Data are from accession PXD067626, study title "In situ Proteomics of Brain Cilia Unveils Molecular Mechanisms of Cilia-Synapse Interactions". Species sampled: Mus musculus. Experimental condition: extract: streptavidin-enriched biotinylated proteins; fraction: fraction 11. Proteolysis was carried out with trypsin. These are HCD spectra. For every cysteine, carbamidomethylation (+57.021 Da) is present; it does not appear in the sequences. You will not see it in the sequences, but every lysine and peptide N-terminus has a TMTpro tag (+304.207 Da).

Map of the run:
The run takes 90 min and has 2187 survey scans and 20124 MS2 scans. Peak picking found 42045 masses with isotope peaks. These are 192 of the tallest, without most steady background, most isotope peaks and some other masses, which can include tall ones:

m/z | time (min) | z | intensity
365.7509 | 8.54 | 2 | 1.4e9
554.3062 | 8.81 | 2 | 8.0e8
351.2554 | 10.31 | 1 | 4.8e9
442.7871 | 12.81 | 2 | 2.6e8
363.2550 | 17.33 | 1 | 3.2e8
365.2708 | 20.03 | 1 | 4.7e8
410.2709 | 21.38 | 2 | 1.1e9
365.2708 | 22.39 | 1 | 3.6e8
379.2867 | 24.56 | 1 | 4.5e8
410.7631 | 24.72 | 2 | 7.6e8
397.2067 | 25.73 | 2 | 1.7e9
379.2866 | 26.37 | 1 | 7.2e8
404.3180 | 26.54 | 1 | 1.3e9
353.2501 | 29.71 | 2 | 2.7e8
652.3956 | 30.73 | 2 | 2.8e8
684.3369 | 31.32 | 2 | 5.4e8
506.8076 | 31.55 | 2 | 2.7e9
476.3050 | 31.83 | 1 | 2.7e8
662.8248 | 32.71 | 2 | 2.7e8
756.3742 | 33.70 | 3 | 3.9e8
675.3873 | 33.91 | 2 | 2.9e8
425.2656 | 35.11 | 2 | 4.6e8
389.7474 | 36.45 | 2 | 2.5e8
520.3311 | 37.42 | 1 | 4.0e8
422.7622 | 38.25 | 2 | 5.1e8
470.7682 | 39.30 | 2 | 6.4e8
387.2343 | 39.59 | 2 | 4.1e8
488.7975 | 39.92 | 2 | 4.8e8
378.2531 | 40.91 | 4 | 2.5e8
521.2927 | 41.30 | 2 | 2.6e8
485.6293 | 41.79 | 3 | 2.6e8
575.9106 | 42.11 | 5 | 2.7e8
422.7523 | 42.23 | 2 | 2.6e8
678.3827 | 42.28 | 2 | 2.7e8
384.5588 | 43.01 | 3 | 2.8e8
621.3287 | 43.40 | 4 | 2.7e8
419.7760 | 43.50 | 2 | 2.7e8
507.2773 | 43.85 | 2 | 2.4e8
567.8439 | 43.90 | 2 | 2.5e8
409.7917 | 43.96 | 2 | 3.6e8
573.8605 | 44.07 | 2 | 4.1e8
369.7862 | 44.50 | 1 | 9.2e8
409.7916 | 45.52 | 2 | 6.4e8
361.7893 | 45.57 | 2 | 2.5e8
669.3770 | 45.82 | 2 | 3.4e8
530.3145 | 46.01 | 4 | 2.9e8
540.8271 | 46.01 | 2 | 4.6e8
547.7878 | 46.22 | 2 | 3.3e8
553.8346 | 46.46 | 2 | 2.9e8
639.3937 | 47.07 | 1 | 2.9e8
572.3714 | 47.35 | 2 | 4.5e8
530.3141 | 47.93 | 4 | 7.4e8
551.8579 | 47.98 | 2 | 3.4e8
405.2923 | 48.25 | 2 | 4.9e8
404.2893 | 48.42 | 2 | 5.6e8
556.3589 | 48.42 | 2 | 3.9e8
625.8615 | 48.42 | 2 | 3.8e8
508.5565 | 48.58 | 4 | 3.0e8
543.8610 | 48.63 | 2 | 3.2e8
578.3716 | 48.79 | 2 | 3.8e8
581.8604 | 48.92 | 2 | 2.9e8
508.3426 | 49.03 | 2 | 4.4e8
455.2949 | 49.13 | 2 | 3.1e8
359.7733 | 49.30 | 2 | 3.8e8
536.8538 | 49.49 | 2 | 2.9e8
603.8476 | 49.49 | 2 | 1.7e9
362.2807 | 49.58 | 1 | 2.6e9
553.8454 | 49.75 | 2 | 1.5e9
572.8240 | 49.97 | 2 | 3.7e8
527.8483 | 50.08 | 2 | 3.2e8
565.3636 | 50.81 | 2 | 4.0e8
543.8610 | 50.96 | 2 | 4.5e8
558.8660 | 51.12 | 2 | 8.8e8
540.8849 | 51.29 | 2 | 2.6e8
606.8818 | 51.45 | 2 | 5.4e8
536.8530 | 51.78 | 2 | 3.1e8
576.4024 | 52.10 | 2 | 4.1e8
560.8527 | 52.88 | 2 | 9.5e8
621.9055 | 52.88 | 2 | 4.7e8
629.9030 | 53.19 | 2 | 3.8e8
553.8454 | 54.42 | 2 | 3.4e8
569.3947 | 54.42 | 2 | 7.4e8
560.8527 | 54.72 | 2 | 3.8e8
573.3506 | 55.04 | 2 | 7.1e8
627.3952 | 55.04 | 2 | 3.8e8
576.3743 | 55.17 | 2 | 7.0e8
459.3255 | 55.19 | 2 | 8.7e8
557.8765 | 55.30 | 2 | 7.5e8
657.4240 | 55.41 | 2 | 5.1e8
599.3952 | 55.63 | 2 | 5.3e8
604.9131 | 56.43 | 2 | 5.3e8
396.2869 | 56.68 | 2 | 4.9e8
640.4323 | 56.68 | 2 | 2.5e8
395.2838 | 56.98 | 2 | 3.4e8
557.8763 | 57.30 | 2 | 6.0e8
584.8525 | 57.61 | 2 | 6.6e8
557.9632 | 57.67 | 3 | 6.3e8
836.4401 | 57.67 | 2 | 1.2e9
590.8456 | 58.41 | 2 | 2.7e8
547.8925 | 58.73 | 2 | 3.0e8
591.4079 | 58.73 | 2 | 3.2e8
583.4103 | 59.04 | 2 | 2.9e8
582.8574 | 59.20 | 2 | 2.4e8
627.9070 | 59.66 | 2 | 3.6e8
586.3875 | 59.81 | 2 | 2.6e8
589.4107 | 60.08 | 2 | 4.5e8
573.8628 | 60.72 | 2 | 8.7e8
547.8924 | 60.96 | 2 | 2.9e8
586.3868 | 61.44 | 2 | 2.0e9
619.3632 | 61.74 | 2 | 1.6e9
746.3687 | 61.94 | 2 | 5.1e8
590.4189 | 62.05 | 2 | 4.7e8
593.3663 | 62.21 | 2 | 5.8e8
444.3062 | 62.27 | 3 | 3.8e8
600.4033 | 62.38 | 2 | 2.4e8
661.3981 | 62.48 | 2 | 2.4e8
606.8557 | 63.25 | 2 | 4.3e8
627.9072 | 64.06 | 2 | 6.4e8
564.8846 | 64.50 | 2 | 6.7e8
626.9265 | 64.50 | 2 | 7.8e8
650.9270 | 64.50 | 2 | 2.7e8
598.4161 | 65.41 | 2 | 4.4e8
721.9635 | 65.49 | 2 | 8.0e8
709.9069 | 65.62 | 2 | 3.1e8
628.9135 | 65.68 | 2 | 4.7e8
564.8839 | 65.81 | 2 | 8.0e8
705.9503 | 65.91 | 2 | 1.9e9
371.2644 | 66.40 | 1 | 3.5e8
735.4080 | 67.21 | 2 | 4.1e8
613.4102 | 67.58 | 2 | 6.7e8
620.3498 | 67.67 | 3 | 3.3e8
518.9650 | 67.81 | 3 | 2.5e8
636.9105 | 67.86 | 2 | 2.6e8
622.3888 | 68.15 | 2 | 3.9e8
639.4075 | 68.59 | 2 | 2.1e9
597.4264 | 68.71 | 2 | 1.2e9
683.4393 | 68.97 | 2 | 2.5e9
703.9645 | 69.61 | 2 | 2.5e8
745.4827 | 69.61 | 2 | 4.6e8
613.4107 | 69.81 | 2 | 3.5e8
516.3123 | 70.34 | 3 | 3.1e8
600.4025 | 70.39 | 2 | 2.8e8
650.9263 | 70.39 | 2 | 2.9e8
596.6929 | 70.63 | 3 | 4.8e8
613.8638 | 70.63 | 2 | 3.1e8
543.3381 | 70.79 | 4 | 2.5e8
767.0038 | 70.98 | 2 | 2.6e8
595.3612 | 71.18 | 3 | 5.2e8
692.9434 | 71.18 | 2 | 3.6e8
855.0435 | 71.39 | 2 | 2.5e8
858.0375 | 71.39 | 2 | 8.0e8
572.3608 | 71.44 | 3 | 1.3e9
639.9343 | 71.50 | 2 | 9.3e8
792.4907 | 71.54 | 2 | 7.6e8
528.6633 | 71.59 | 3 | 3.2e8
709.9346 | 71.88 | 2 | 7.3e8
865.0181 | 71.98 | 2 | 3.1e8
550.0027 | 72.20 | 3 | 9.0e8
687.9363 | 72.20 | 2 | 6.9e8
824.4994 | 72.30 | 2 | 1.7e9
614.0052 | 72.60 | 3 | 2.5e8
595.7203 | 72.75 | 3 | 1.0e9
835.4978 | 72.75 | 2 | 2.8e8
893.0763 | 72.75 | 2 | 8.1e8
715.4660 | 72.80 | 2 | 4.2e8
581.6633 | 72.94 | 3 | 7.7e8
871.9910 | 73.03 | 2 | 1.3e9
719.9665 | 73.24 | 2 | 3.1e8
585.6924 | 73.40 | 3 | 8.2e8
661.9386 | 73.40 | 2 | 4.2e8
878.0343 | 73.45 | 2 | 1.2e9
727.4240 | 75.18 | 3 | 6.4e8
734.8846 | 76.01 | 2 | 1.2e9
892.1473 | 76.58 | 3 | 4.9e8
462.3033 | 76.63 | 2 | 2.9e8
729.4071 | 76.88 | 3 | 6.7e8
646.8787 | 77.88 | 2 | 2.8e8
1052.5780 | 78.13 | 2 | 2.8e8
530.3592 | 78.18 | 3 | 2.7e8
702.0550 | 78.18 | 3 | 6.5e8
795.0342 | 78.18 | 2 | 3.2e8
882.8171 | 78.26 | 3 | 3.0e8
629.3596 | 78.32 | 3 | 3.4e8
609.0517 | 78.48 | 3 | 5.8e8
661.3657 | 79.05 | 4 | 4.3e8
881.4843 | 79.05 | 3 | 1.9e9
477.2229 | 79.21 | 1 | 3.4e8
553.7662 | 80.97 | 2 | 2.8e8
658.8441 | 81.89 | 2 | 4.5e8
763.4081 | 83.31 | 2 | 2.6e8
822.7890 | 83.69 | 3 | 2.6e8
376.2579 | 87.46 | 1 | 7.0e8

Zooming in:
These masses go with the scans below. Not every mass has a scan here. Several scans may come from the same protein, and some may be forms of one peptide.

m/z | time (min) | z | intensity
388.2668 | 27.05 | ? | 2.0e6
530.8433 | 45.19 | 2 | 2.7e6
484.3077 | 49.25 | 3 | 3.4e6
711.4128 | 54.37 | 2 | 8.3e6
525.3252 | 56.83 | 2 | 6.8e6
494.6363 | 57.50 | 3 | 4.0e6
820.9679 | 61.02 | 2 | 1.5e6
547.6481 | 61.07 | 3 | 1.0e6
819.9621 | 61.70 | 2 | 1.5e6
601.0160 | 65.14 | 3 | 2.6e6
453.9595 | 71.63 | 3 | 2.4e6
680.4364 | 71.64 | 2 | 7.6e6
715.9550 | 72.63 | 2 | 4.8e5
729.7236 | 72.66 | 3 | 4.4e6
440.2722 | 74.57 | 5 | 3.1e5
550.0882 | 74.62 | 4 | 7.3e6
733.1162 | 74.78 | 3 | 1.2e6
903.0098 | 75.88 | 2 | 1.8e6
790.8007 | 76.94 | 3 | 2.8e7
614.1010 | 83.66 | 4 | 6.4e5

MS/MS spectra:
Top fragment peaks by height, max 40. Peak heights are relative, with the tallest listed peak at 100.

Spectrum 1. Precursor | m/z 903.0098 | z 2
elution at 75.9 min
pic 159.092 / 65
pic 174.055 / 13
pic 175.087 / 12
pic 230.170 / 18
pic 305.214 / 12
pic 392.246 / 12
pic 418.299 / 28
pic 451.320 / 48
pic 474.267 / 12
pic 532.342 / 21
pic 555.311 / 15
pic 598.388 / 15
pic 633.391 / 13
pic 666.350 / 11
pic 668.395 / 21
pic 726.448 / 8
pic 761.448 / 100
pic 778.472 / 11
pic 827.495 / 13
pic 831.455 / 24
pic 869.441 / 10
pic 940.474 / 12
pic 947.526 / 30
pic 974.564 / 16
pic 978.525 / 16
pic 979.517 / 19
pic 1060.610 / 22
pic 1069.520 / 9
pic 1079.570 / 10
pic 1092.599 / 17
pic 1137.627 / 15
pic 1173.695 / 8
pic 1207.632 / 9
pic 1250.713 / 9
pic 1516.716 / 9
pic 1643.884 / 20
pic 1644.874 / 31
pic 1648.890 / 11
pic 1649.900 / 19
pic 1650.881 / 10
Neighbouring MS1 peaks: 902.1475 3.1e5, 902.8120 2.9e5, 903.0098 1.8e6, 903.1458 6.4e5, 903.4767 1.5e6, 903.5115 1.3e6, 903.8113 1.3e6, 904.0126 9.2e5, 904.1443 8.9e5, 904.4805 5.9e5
Matched peaks: 305.214 -> intact tag, 392.246 -> b1, 451.320 -> y1, 555.311 -> b2, 598.388 -> y2, 668.395 -> b3, 726.448 -> y3, 827.495 -> y4, 831.455 -> b4, 974.564 -> y5, 978.525 -> b5, 1079.570 -> b6, 1137.627 -> y6, 1207.632 -> b7, 1250.713 -> y7
Hits:
#1 SYLYFTQFK - 99%

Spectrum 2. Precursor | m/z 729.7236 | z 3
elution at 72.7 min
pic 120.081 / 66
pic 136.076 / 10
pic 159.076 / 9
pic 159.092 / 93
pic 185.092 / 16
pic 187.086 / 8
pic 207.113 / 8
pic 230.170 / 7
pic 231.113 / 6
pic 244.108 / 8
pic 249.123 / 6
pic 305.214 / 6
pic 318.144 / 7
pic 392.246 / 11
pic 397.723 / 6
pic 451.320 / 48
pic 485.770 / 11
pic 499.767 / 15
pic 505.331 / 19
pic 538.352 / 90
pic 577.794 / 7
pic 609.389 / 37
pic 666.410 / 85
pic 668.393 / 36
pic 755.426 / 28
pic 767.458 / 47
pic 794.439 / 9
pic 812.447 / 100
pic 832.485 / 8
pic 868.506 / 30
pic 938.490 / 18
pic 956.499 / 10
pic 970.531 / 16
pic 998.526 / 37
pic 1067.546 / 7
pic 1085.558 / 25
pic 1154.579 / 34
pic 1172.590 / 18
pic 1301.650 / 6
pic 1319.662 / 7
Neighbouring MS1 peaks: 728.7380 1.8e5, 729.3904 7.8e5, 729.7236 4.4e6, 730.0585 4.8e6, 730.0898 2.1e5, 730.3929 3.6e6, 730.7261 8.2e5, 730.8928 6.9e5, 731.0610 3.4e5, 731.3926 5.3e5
Matched peaks: 120.081 -> Imm-F, 136.076 -> Imm-Y, 159.076 -> int(TG), 159.092 -> Imm-W, 231.113 -> int(FT-H2O), 244.108 -> int(GW), 249.123 -> int(FT), 305.214 -> intact tag, 392.246 -> b1, 451.320 -> y1, 505.331 -> b2, 538.352 -> y2, 609.389 -> y3, 666.410 -> y4, 668.393 -> b3, 755.426 -> b4, 767.458 -> y5, 794.439 -> b5-H2O, 812.447 -> b5, 868.506 -> y6, 970.531 -> a6, 998.526 -> b6, 1067.546 -> b7-H2O, 1085.558 -> b7, 1154.579 -> b8-H2O, 1172.590 -> b8, 1301.650 -> b9-H2O, 1319.662 -> b9
Hits:
#1 SLYSGWSSFTTGASK - 99%

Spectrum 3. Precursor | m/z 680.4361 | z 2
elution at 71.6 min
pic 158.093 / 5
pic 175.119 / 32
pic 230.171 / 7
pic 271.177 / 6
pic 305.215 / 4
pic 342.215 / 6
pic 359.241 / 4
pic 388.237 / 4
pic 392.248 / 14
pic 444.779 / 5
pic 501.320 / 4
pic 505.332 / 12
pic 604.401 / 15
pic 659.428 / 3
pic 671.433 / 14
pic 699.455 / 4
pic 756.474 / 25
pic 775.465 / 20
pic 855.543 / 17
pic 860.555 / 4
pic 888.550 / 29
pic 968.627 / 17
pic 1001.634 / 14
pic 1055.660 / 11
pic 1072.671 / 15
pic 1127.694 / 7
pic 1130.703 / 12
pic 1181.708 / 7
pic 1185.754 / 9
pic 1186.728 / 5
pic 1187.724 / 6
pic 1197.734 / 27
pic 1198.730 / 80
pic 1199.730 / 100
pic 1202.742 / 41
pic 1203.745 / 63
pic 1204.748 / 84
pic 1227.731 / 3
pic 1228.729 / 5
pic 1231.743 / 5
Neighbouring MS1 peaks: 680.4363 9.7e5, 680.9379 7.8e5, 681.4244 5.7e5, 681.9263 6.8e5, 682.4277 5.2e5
Matched peaks: 158.093 -> y1-NH3, 175.119 -> y1, 271.177 -> y2-NH3, 305.215 -> intact tag, 342.215 -> y3-NH3, 359.241 -> y3, 392.248 -> b1, 505.332 -> b2, 604.401 -> b3, 671.433 -> prec-H2O++, 699.455 -> y7, 756.474 -> y8, 775.465 -> b6, 855.543 -> y9, 860.555 -> a7, 888.550 -> b7, 968.627 -> y10, 1001.634 -> b8, 1072.671 -> b9, 1185.754 -> b10
Hits:
#1 SLVGGGLIALR - 99%

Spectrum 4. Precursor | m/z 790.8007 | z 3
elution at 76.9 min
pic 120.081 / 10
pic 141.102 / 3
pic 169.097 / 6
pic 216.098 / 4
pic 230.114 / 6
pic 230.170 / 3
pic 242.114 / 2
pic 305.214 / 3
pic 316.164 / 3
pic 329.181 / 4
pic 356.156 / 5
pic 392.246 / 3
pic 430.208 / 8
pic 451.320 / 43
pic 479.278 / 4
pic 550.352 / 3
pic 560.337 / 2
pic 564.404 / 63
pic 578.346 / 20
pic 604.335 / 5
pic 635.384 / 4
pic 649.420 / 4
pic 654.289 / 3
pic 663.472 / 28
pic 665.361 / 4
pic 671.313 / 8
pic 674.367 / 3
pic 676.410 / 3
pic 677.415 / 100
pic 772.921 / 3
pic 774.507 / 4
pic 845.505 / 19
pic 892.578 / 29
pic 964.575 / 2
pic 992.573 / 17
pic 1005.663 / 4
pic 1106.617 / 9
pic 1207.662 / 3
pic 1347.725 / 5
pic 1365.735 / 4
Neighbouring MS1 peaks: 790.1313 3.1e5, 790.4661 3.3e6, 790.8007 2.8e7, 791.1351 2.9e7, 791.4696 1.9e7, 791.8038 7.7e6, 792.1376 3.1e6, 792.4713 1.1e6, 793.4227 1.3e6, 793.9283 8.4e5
Matched peaks: 120.081 -> Imm-F, 141.102 -> int(PA-CO), 169.097 -> int(PA), 216.098 -> int(NT), 230.114 -> int(TQ), 305.214 -> intact tag, 316.164 -> int(PAF), 329.181 -> int(TQV), 392.246 -> b1, 430.208 -> int(PAFN), 451.320 -> y1, 479.278 -> b2, 550.352 -> a3, 560.337 -> b3-H2O, 564.404 -> y2, 578.346 -> b3, 649.420 -> a4, 663.472 -> y3, 677.415 -> b4, 774.507 -> y4-NH3, 845.505 -> b6, 892.578 -> y5, 964.575 -> a7, 992.573 -> b7, 1005.663 -> y6, 1106.617 -> b8, 1207.662 -> b9, 1347.725 -> b11-H2O, 1365.735 -> b11
Hits:
#1 SSVVPAFNTGTITQVIK - 99%

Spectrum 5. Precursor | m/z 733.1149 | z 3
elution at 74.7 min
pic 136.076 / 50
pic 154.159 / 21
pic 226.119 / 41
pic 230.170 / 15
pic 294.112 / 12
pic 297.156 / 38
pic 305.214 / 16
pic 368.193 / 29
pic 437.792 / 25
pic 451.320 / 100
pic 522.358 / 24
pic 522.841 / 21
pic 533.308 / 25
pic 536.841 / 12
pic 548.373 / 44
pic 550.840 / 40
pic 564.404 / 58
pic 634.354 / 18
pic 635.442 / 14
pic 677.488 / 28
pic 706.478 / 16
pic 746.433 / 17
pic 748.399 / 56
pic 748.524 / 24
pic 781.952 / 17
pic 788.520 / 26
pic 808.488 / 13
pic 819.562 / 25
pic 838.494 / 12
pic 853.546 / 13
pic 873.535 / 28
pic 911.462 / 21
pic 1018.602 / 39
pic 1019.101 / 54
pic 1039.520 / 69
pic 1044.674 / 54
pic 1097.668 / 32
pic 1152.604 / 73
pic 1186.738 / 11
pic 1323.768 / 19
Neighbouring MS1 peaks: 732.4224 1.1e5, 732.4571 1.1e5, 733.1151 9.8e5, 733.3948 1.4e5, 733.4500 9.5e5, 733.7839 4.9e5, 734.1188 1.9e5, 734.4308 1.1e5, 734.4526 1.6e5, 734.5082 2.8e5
Matched peaks: 305.214 -> intact tag, 437.792 -> b2++, 451.320 -> y1, 522.358 -> y2, 550.840 -> b4++, 635.442 -> y3, 706.478 -> y4, 746.433 -> b7++, 781.952 -> b8++, 838.494 -> b9++, 853.546 -> y5, 1097.668 -> y7, 1323.768 -> y9
Hits:
#1 KHPEPFFALAK - 99%

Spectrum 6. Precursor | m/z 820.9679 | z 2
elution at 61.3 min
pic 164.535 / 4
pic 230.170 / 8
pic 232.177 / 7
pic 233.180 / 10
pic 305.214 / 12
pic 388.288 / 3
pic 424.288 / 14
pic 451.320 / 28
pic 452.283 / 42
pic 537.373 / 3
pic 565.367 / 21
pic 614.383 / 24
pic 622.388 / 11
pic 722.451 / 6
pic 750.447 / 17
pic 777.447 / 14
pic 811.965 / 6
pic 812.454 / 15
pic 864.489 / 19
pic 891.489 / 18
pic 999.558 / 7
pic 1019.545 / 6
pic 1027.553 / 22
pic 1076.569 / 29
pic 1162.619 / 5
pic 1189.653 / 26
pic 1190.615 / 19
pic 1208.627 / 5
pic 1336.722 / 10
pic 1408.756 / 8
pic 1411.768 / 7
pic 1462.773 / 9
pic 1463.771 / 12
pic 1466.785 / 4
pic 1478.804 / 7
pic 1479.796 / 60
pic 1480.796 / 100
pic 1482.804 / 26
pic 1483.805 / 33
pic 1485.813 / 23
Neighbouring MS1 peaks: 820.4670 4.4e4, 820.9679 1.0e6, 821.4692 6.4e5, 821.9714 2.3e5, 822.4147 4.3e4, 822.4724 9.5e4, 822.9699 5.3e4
Matched peaks: 305.214 -> intact tag, 424.288 -> a1, 451.320 -> y1, 452.283 -> b1, 537.373 -> a2, 565.367 -> b2, 614.383 -> y2, 622.388 -> b3, 722.451 -> a4, 750.447 -> b4, 777.447 -> y3, 811.965 -> prec-H2O++, 812.454 -> prec-NH3++, 864.489 -> b5, 891.489 -> y4, 999.558 -> a6, 1019.545 -> y5, 1027.553 -> b6, 1076.569 -> y6, 1162.619 -> a7, 1189.653 -> y7, 1190.615 -> b7
Hits:
#1 FLGQNYYK - 99%

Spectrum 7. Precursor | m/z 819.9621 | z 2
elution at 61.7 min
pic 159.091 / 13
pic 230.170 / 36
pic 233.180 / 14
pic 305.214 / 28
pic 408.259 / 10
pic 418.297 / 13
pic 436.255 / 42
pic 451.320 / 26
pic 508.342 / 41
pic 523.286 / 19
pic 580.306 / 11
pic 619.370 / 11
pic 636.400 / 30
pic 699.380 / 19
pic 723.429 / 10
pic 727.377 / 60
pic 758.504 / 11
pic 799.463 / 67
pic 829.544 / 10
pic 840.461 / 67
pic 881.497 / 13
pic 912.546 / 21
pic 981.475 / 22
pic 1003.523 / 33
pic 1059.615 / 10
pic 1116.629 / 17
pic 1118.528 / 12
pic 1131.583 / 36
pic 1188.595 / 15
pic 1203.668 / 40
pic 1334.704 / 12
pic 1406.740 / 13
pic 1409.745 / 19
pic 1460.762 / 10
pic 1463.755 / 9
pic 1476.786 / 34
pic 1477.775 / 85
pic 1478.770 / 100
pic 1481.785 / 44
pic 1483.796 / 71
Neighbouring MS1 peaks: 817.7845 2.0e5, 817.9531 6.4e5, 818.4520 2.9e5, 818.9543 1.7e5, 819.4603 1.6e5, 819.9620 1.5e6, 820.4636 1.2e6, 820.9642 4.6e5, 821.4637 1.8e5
Matched peaks: 305.214 -> intact tag, 408.259 -> a1, 436.255 -> b1, 451.320 -> y1, 508.342 -> y2, 523.286 -> b2, 580.306 -> b3, 619.370 -> y3-NH3, 636.400 -> y3, 699.380 -> a4, 727.377 -> b4, 799.463 -> y4, 840.461 -> b5, 912.546 -> y5, 1003.523 -> b6, 1059.615 -> y6, 1116.629 -> y7, 1131.583 -> b7, 1188.595 -> b8, 1203.668 -> y8
Hits:
#1 MSGFIYQGK - 99%

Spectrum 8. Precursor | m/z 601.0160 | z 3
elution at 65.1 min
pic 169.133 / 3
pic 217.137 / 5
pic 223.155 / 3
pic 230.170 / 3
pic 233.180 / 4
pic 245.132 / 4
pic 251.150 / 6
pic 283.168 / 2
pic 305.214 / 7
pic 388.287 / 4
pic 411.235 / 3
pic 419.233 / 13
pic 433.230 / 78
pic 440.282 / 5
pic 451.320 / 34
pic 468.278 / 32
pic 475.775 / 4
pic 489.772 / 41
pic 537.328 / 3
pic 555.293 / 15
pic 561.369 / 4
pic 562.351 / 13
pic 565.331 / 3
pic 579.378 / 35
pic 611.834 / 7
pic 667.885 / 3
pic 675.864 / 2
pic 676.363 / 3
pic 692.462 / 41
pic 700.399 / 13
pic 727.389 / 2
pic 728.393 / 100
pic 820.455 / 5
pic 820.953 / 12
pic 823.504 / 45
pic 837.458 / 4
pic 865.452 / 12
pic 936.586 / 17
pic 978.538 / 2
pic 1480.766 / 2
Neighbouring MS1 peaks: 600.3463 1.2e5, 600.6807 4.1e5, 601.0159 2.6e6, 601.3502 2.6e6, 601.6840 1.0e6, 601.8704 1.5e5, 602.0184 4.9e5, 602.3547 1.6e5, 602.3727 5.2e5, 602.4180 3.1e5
Matched peaks: 217.137 -> int(LM-CO), 223.155 -> int(HL-CO), 245.132 -> int(LM), 251.150 -> int(HL), 305.214 -> intact tag, 433.230 -> b4++, 440.282 -> a1, 451.320 -> y1, 468.278 -> b1, 489.772 -> b5++, 537.328 -> y6++, 555.293 -> b6++, 561.369 -> y2-H2O, 562.351 -> y2-NH3, 565.331 -> b2, 579.378 -> y2, 611.834 -> b7++, 675.864 -> b8++, 676.363 -> b8++ iso1, 692.462 -> y3, 700.399 -> a3, 728.393 -> b3, 823.504 -> y4, 837.458 -> a4, 865.452 -> b4, 936.586 -> y5, 978.538 -> b5
Hits:
#1 YPYHLMLQK - 99%

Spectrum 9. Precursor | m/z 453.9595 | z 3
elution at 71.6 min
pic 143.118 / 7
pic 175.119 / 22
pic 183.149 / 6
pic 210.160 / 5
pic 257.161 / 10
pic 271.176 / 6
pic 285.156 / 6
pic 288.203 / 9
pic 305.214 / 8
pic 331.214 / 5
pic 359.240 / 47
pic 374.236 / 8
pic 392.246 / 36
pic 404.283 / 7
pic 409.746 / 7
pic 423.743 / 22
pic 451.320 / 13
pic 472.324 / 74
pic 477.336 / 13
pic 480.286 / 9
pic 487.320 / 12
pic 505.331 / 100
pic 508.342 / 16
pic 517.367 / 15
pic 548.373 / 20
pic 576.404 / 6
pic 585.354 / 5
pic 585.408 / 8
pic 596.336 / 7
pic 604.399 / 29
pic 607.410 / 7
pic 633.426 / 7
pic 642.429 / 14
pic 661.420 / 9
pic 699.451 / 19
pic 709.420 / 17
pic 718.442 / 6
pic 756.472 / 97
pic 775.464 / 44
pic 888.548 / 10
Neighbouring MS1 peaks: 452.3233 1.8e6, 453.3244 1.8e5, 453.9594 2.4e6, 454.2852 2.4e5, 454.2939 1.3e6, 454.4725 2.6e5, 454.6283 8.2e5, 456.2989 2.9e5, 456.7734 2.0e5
The same neutral mass as scan 3, in a different charge state and at about the same time. Shared peaks include scan 3's b2, b3, b6, b7, y1, y3, y7 and y8.
Matched peaks: 175.119 -> y1, 271.176 -> y2-NH3, 285.156 -> int(GGGL), 288.203 -> y2, 305.214 -> intact tag, 359.240 -> y3, 392.246 -> b1, 472.324 -> y4, 477.336 -> a2, 487.320 -> b2-H2O, 505.331 -> b2, 576.404 -> a3, 585.408 -> y5, 604.399 -> b3, 633.426 -> a4, 642.429 -> y6, 661.420 -> b4, 699.451 -> y7, 718.442 -> b5, 756.472 -> y8, 775.464 -> b6, 888.548 -> b7
Hits:
#1 SLVGGGLIALR - 99%

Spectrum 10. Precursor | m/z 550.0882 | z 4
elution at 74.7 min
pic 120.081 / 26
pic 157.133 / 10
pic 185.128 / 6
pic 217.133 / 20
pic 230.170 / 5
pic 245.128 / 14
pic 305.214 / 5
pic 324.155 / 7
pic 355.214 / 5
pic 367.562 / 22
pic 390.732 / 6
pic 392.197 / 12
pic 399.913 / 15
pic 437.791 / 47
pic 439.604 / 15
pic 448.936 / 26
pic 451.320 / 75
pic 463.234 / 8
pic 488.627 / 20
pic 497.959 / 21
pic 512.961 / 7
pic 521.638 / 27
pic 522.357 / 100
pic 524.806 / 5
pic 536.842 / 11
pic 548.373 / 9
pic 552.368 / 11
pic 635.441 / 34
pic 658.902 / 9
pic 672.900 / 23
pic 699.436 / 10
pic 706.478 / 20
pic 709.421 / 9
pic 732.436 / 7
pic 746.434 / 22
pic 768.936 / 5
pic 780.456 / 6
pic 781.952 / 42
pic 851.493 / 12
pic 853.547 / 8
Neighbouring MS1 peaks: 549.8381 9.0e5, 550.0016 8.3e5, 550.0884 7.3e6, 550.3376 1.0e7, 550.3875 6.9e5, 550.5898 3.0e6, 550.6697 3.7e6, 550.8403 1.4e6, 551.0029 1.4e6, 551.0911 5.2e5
The same neutral mass as scan 5, in a different charge state and at about the same time. The peaks in common include that scan's b2++, b7++, b8++, y1, y2, y3, y4 and y5.
Matched peaks: 120.081 -> Imm-F, 157.133 -> int(AL-CO), 185.128 -> int(AL), 217.133 -> int(PF-CO), 245.128 -> int(PF), 305.214 -> intact tag, 324.155 -> int(PEP), 367.562 -> b4+++, 392.197 -> int(PFF), 399.913 -> b5+++, 437.791 -> b2++, 448.936 -> b6+++, 451.320 -> y1, 463.234 -> int(PFFA), 497.959 -> b7+++, 521.638 -> b8+++, 522.357 -> y2, 635.441 -> y3, 672.900 -> b6++, 706.478 -> y4, 746.434 -> b7++, 781.952 -> b8++, 853.547 -> y5
Hits:
#1 KHPEPFFALAK - 99%

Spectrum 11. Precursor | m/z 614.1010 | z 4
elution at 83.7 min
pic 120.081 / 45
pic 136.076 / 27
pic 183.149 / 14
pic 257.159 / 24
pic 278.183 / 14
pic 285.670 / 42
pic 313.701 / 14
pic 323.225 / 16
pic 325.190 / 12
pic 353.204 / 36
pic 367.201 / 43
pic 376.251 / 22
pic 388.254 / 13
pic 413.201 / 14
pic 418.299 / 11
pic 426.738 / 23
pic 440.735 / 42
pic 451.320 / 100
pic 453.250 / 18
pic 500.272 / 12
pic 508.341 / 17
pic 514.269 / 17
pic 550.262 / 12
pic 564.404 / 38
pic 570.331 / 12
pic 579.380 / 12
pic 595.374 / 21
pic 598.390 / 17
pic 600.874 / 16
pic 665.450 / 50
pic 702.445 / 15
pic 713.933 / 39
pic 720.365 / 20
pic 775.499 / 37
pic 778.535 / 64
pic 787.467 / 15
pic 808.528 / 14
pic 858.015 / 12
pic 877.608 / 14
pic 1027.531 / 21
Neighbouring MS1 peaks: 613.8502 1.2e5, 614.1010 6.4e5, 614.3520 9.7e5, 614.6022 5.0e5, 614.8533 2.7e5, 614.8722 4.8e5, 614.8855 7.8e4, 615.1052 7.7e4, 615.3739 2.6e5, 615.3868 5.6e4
Matched peaks: 120.081 -> Imm-F, 136.076 -> Imm-Y, 257.159 -> b2++, 285.670 -> b3++, 367.201 -> b4++, 376.251 -> b1, 413.201 -> int(PISD), 440.735 -> b5++, 451.320 -> y1, 514.269 -> b6++, 550.262 -> int(PISDH), 564.404 -> y2, 570.331 -> b3, 665.450 -> y3, 713.933 -> y10++, 720.365 -> b10++, 778.535 -> y4, 787.467 -> y11++, 877.608 -> y5, 1027.531 -> b6
Hits:
#1 AHGYFFPISDHVLTLK - 99%

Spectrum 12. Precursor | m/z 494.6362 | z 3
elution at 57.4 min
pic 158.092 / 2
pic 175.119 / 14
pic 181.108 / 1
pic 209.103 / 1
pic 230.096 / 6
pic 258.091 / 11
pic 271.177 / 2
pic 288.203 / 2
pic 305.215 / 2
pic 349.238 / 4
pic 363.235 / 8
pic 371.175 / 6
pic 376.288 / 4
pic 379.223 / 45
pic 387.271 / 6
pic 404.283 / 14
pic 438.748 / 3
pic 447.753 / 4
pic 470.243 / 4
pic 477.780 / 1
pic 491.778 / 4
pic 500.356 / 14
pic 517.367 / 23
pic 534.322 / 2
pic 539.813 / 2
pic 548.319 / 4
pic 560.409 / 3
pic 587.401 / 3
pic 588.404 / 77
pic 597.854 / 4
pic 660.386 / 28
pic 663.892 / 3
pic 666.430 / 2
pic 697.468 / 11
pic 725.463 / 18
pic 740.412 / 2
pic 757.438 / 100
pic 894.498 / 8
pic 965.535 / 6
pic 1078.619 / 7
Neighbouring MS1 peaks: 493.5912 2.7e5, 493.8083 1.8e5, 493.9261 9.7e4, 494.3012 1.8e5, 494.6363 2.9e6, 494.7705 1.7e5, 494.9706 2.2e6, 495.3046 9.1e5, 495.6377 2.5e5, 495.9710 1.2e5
Matched peaks: 158.092 -> y1-NH3, 175.119 -> y1, 181.108 -> int(AH-CO), 209.103 -> int(AH), 230.096 -> int(PC-CO), 258.091 -> int(PC), 271.177 -> y2-NH3, 288.203 -> y2, 305.215 -> intact tag, 363.235 -> b4++, 371.175 -> int(PCI), 376.288 -> a1, 379.223 -> y6++, 387.271 -> y3, 404.283 -> b1, 447.753 -> y7++, 470.243 -> int(PCIV), 491.778 -> b6++, 500.356 -> y4, 517.367 -> b2, 539.813 -> y9++, 548.319 -> b7++, 560.409 -> a3, 588.404 -> b3, 597.854 -> b8++, 660.386 -> y5, 697.468 -> a4, 725.463 -> b4, 740.412 -> y6-NH3, 757.438 -> y6, 894.498 -> y7, 965.535 -> y8, 1078.619 -> y9
Hits:
#1 VLAHPCIVLR - 99%

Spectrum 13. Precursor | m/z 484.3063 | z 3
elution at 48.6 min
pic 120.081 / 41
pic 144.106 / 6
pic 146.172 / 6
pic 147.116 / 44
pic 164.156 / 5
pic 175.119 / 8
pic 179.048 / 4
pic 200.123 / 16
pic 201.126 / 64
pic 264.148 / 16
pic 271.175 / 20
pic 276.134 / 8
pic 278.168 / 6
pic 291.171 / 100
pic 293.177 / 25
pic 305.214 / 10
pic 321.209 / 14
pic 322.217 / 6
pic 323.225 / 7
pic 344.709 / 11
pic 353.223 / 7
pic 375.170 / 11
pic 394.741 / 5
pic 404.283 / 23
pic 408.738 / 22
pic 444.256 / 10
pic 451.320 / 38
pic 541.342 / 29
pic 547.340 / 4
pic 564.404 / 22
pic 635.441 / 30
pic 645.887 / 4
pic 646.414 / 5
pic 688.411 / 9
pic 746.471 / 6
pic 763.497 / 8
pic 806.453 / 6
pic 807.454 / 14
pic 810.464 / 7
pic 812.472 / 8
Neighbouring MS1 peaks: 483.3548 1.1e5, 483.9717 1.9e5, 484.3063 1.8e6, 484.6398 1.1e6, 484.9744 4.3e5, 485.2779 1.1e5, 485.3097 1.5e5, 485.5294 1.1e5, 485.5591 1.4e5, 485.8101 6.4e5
Matched peaks: 120.081 -> Imm-F, 271.175 -> b2++, 305.214 -> intact tag, 344.709 -> b3++, 404.283 -> b1, 408.738 -> b4++, 444.256 -> b5++, 451.320 -> y1, 541.342 -> b2, 564.404 -> y2, 635.441 -> y3, 688.411 -> b3, 746.471 -> y4-NH3, 763.497 -> y4
Hits:
#1 VHFQALK - 99%

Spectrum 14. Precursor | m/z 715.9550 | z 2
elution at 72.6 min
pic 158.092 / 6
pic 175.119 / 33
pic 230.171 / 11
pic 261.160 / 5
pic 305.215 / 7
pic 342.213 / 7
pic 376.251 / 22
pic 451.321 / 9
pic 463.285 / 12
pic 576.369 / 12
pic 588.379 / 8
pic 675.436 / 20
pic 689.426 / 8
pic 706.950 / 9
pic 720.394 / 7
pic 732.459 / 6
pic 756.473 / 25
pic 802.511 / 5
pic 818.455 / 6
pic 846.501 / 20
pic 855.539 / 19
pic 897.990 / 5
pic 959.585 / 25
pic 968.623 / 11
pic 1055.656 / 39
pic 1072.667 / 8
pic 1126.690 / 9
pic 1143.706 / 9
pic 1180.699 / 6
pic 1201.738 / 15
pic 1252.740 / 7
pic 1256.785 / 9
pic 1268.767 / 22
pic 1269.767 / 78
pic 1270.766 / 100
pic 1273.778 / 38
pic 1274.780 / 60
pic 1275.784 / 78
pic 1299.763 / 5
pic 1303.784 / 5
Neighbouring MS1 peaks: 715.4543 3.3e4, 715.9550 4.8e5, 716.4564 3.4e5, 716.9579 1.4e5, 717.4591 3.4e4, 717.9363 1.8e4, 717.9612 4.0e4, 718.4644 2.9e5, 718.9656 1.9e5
Compared with scan 3, the neutral mass is about 71.04 Da heavier. Recurring here: scan 3's y1, y8, y9 and y10. Moved by the same mass: that scan's b1 to 463.285 (b2 here), b2 to 576.369 (b3 here), b3 to 675.436 (b4 here), b6 to 846.501 (b7 here), b7 to 959.585 (b8 here).
Matched peaks: 158.092 -> y1-NH3, 175.119 -> y1, 305.215 -> intact tag, 342.213 -> y3-NH3, 376.251 -> b1, 463.285 -> b2, 576.369 -> b3, 675.436 -> b4, 706.950 -> prec-H2O++, 732.459 -> b5, 756.473 -> y8, 846.501 -> b7, 855.539 -> y9, 959.585 -> b8, 968.623 -> y10, 1055.656 -> y11, 1072.667 -> b9, 1143.706 -> b10, 1256.785 -> b11
Hits:
#1 ASLVGGGLIALR - 99%

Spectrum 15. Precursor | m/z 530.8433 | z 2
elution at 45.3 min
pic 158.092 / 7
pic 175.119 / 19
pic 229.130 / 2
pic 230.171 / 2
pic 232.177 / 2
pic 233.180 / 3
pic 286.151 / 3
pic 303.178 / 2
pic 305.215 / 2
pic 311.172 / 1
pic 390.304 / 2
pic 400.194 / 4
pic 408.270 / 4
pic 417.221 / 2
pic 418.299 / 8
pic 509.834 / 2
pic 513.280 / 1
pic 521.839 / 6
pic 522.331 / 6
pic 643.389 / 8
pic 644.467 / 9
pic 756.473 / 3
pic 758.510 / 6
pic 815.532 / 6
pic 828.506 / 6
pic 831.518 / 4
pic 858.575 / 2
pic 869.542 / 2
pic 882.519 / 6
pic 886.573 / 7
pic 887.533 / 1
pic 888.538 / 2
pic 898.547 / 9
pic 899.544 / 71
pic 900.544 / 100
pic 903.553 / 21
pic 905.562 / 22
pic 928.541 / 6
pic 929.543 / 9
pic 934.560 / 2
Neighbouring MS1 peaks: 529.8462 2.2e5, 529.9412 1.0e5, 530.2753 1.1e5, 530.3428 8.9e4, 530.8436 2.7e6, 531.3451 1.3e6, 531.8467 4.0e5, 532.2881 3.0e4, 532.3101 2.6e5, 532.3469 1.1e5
Matched peaks: 158.092 -> y1-NH3, 175.119 -> y1, 229.130 -> y2-NH3, 286.151 -> y3-NH3, 303.178 -> y3, 305.215 -> intact tag, 390.304 -> a1, 400.194 -> y4-NH3, 417.221 -> y4, 418.299 -> b1, 513.280 -> y5-NH3, 521.839 -> prec-H2O++, 522.331 -> prec-NH3++, 643.389 -> y6, 644.467 -> b3, 758.510 -> b4, 815.532 -> b5, 858.575 -> a6, 869.542 -> b6-NH3, 886.573 -> b6
Hits:
#1 LLLNGAR - 98%

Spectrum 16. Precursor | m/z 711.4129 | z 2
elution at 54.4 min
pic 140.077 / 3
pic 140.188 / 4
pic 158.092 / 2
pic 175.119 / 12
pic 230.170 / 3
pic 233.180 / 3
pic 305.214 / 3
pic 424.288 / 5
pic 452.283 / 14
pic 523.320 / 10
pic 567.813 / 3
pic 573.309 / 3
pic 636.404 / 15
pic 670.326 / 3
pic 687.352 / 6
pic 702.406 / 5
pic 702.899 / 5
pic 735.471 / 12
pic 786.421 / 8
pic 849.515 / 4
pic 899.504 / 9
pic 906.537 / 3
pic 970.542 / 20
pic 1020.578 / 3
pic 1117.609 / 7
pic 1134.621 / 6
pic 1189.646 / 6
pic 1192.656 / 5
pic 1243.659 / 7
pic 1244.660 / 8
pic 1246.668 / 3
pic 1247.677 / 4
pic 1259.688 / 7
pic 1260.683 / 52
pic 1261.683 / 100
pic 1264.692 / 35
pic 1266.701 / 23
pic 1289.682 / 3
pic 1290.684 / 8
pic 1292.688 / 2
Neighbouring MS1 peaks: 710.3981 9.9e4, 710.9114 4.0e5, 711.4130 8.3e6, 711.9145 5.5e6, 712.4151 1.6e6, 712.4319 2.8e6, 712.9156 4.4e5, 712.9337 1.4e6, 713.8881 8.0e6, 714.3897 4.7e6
Matched peaks: 158.092 -> y1-NH3, 175.119 -> y1, 305.214 -> intact tag, 424.288 -> a1, 452.283 -> b1, 523.320 -> b2, 573.309 -> y5, 636.404 -> b3, 670.326 -> y6-NH3, 687.352 -> y6, 702.406 -> prec-H2O++, 702.899 -> prec-NH3++, 735.471 -> b4, 786.421 -> y7, 849.515 -> b5, 899.504 -> y8, 906.537 -> b6, 970.542 -> y9, 1020.578 -> b7, 1134.621 -> b8
Hits:
#1 FALVNGNNIR - 99%

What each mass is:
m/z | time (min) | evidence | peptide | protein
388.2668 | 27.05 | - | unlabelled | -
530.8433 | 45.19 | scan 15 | LLLNGAR | Huwe1
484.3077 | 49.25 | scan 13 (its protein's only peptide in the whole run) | VHFQALK | Arhgef2 (rests on one peptide)
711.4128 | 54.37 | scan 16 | FALVNGNNIR | Ap1g1
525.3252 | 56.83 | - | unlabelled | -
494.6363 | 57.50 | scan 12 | VLAHPCIVLR | Slc25a46
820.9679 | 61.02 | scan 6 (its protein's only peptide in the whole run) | FLGQNYYK | Ampd3 (rests on one peptide)
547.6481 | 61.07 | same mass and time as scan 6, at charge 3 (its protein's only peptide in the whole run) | FLGQNYYK | Ampd3 (rests on one peptide)
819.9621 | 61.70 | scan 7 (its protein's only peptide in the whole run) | MSGFIYQGK | Arhgef7 (rests on one peptide)
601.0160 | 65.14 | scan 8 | YPYHLMLQK | Huwe1
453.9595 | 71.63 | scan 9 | SLVGGGLIALR | Sv2b
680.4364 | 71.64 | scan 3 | SLVGGGLIALR | Sv2b
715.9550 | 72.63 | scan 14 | ASLVGGGLIALR | Sv2b
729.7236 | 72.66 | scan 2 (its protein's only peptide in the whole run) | SLYSGWSSFTTGASK | Arfgap1 (rests on one peptide)
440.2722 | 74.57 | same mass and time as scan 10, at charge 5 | KHPEPFFALAK | Sirt2
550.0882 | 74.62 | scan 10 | KHPEPFFALAK | Sirt2
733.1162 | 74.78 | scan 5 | KHPEPFFALAK | Sirt2
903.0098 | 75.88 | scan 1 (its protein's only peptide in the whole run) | SYLYFTQFK | Mydgf (rests on one peptide)
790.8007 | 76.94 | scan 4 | SSVVPAFNTGTITQVIK | Ap1g1
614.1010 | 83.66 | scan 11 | AHGYFFPISDHVLTLK | Rgs7

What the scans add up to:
- Scans 3, 9 and 14: 2 peptides of Synaptic vesicle glycoprotein 2B (Sv2b, Q8BG39). These scans cover residues 662-673 of its 683 residues.
- Scans 4 and 16: 2 peptides of AP-1 complex subunit gamma-1 (Ap1g1, P22892). These scans cover residues 370-379 and 767-783 of its 822 residues.
- Scans 8 and 15: 2 peptides of E3 ubiquitin-protein ligase HUWE1 (Huwe1, Q7TMY8). These scans cover residues 1148-1156 and 3623-3629 of its 4377 residues.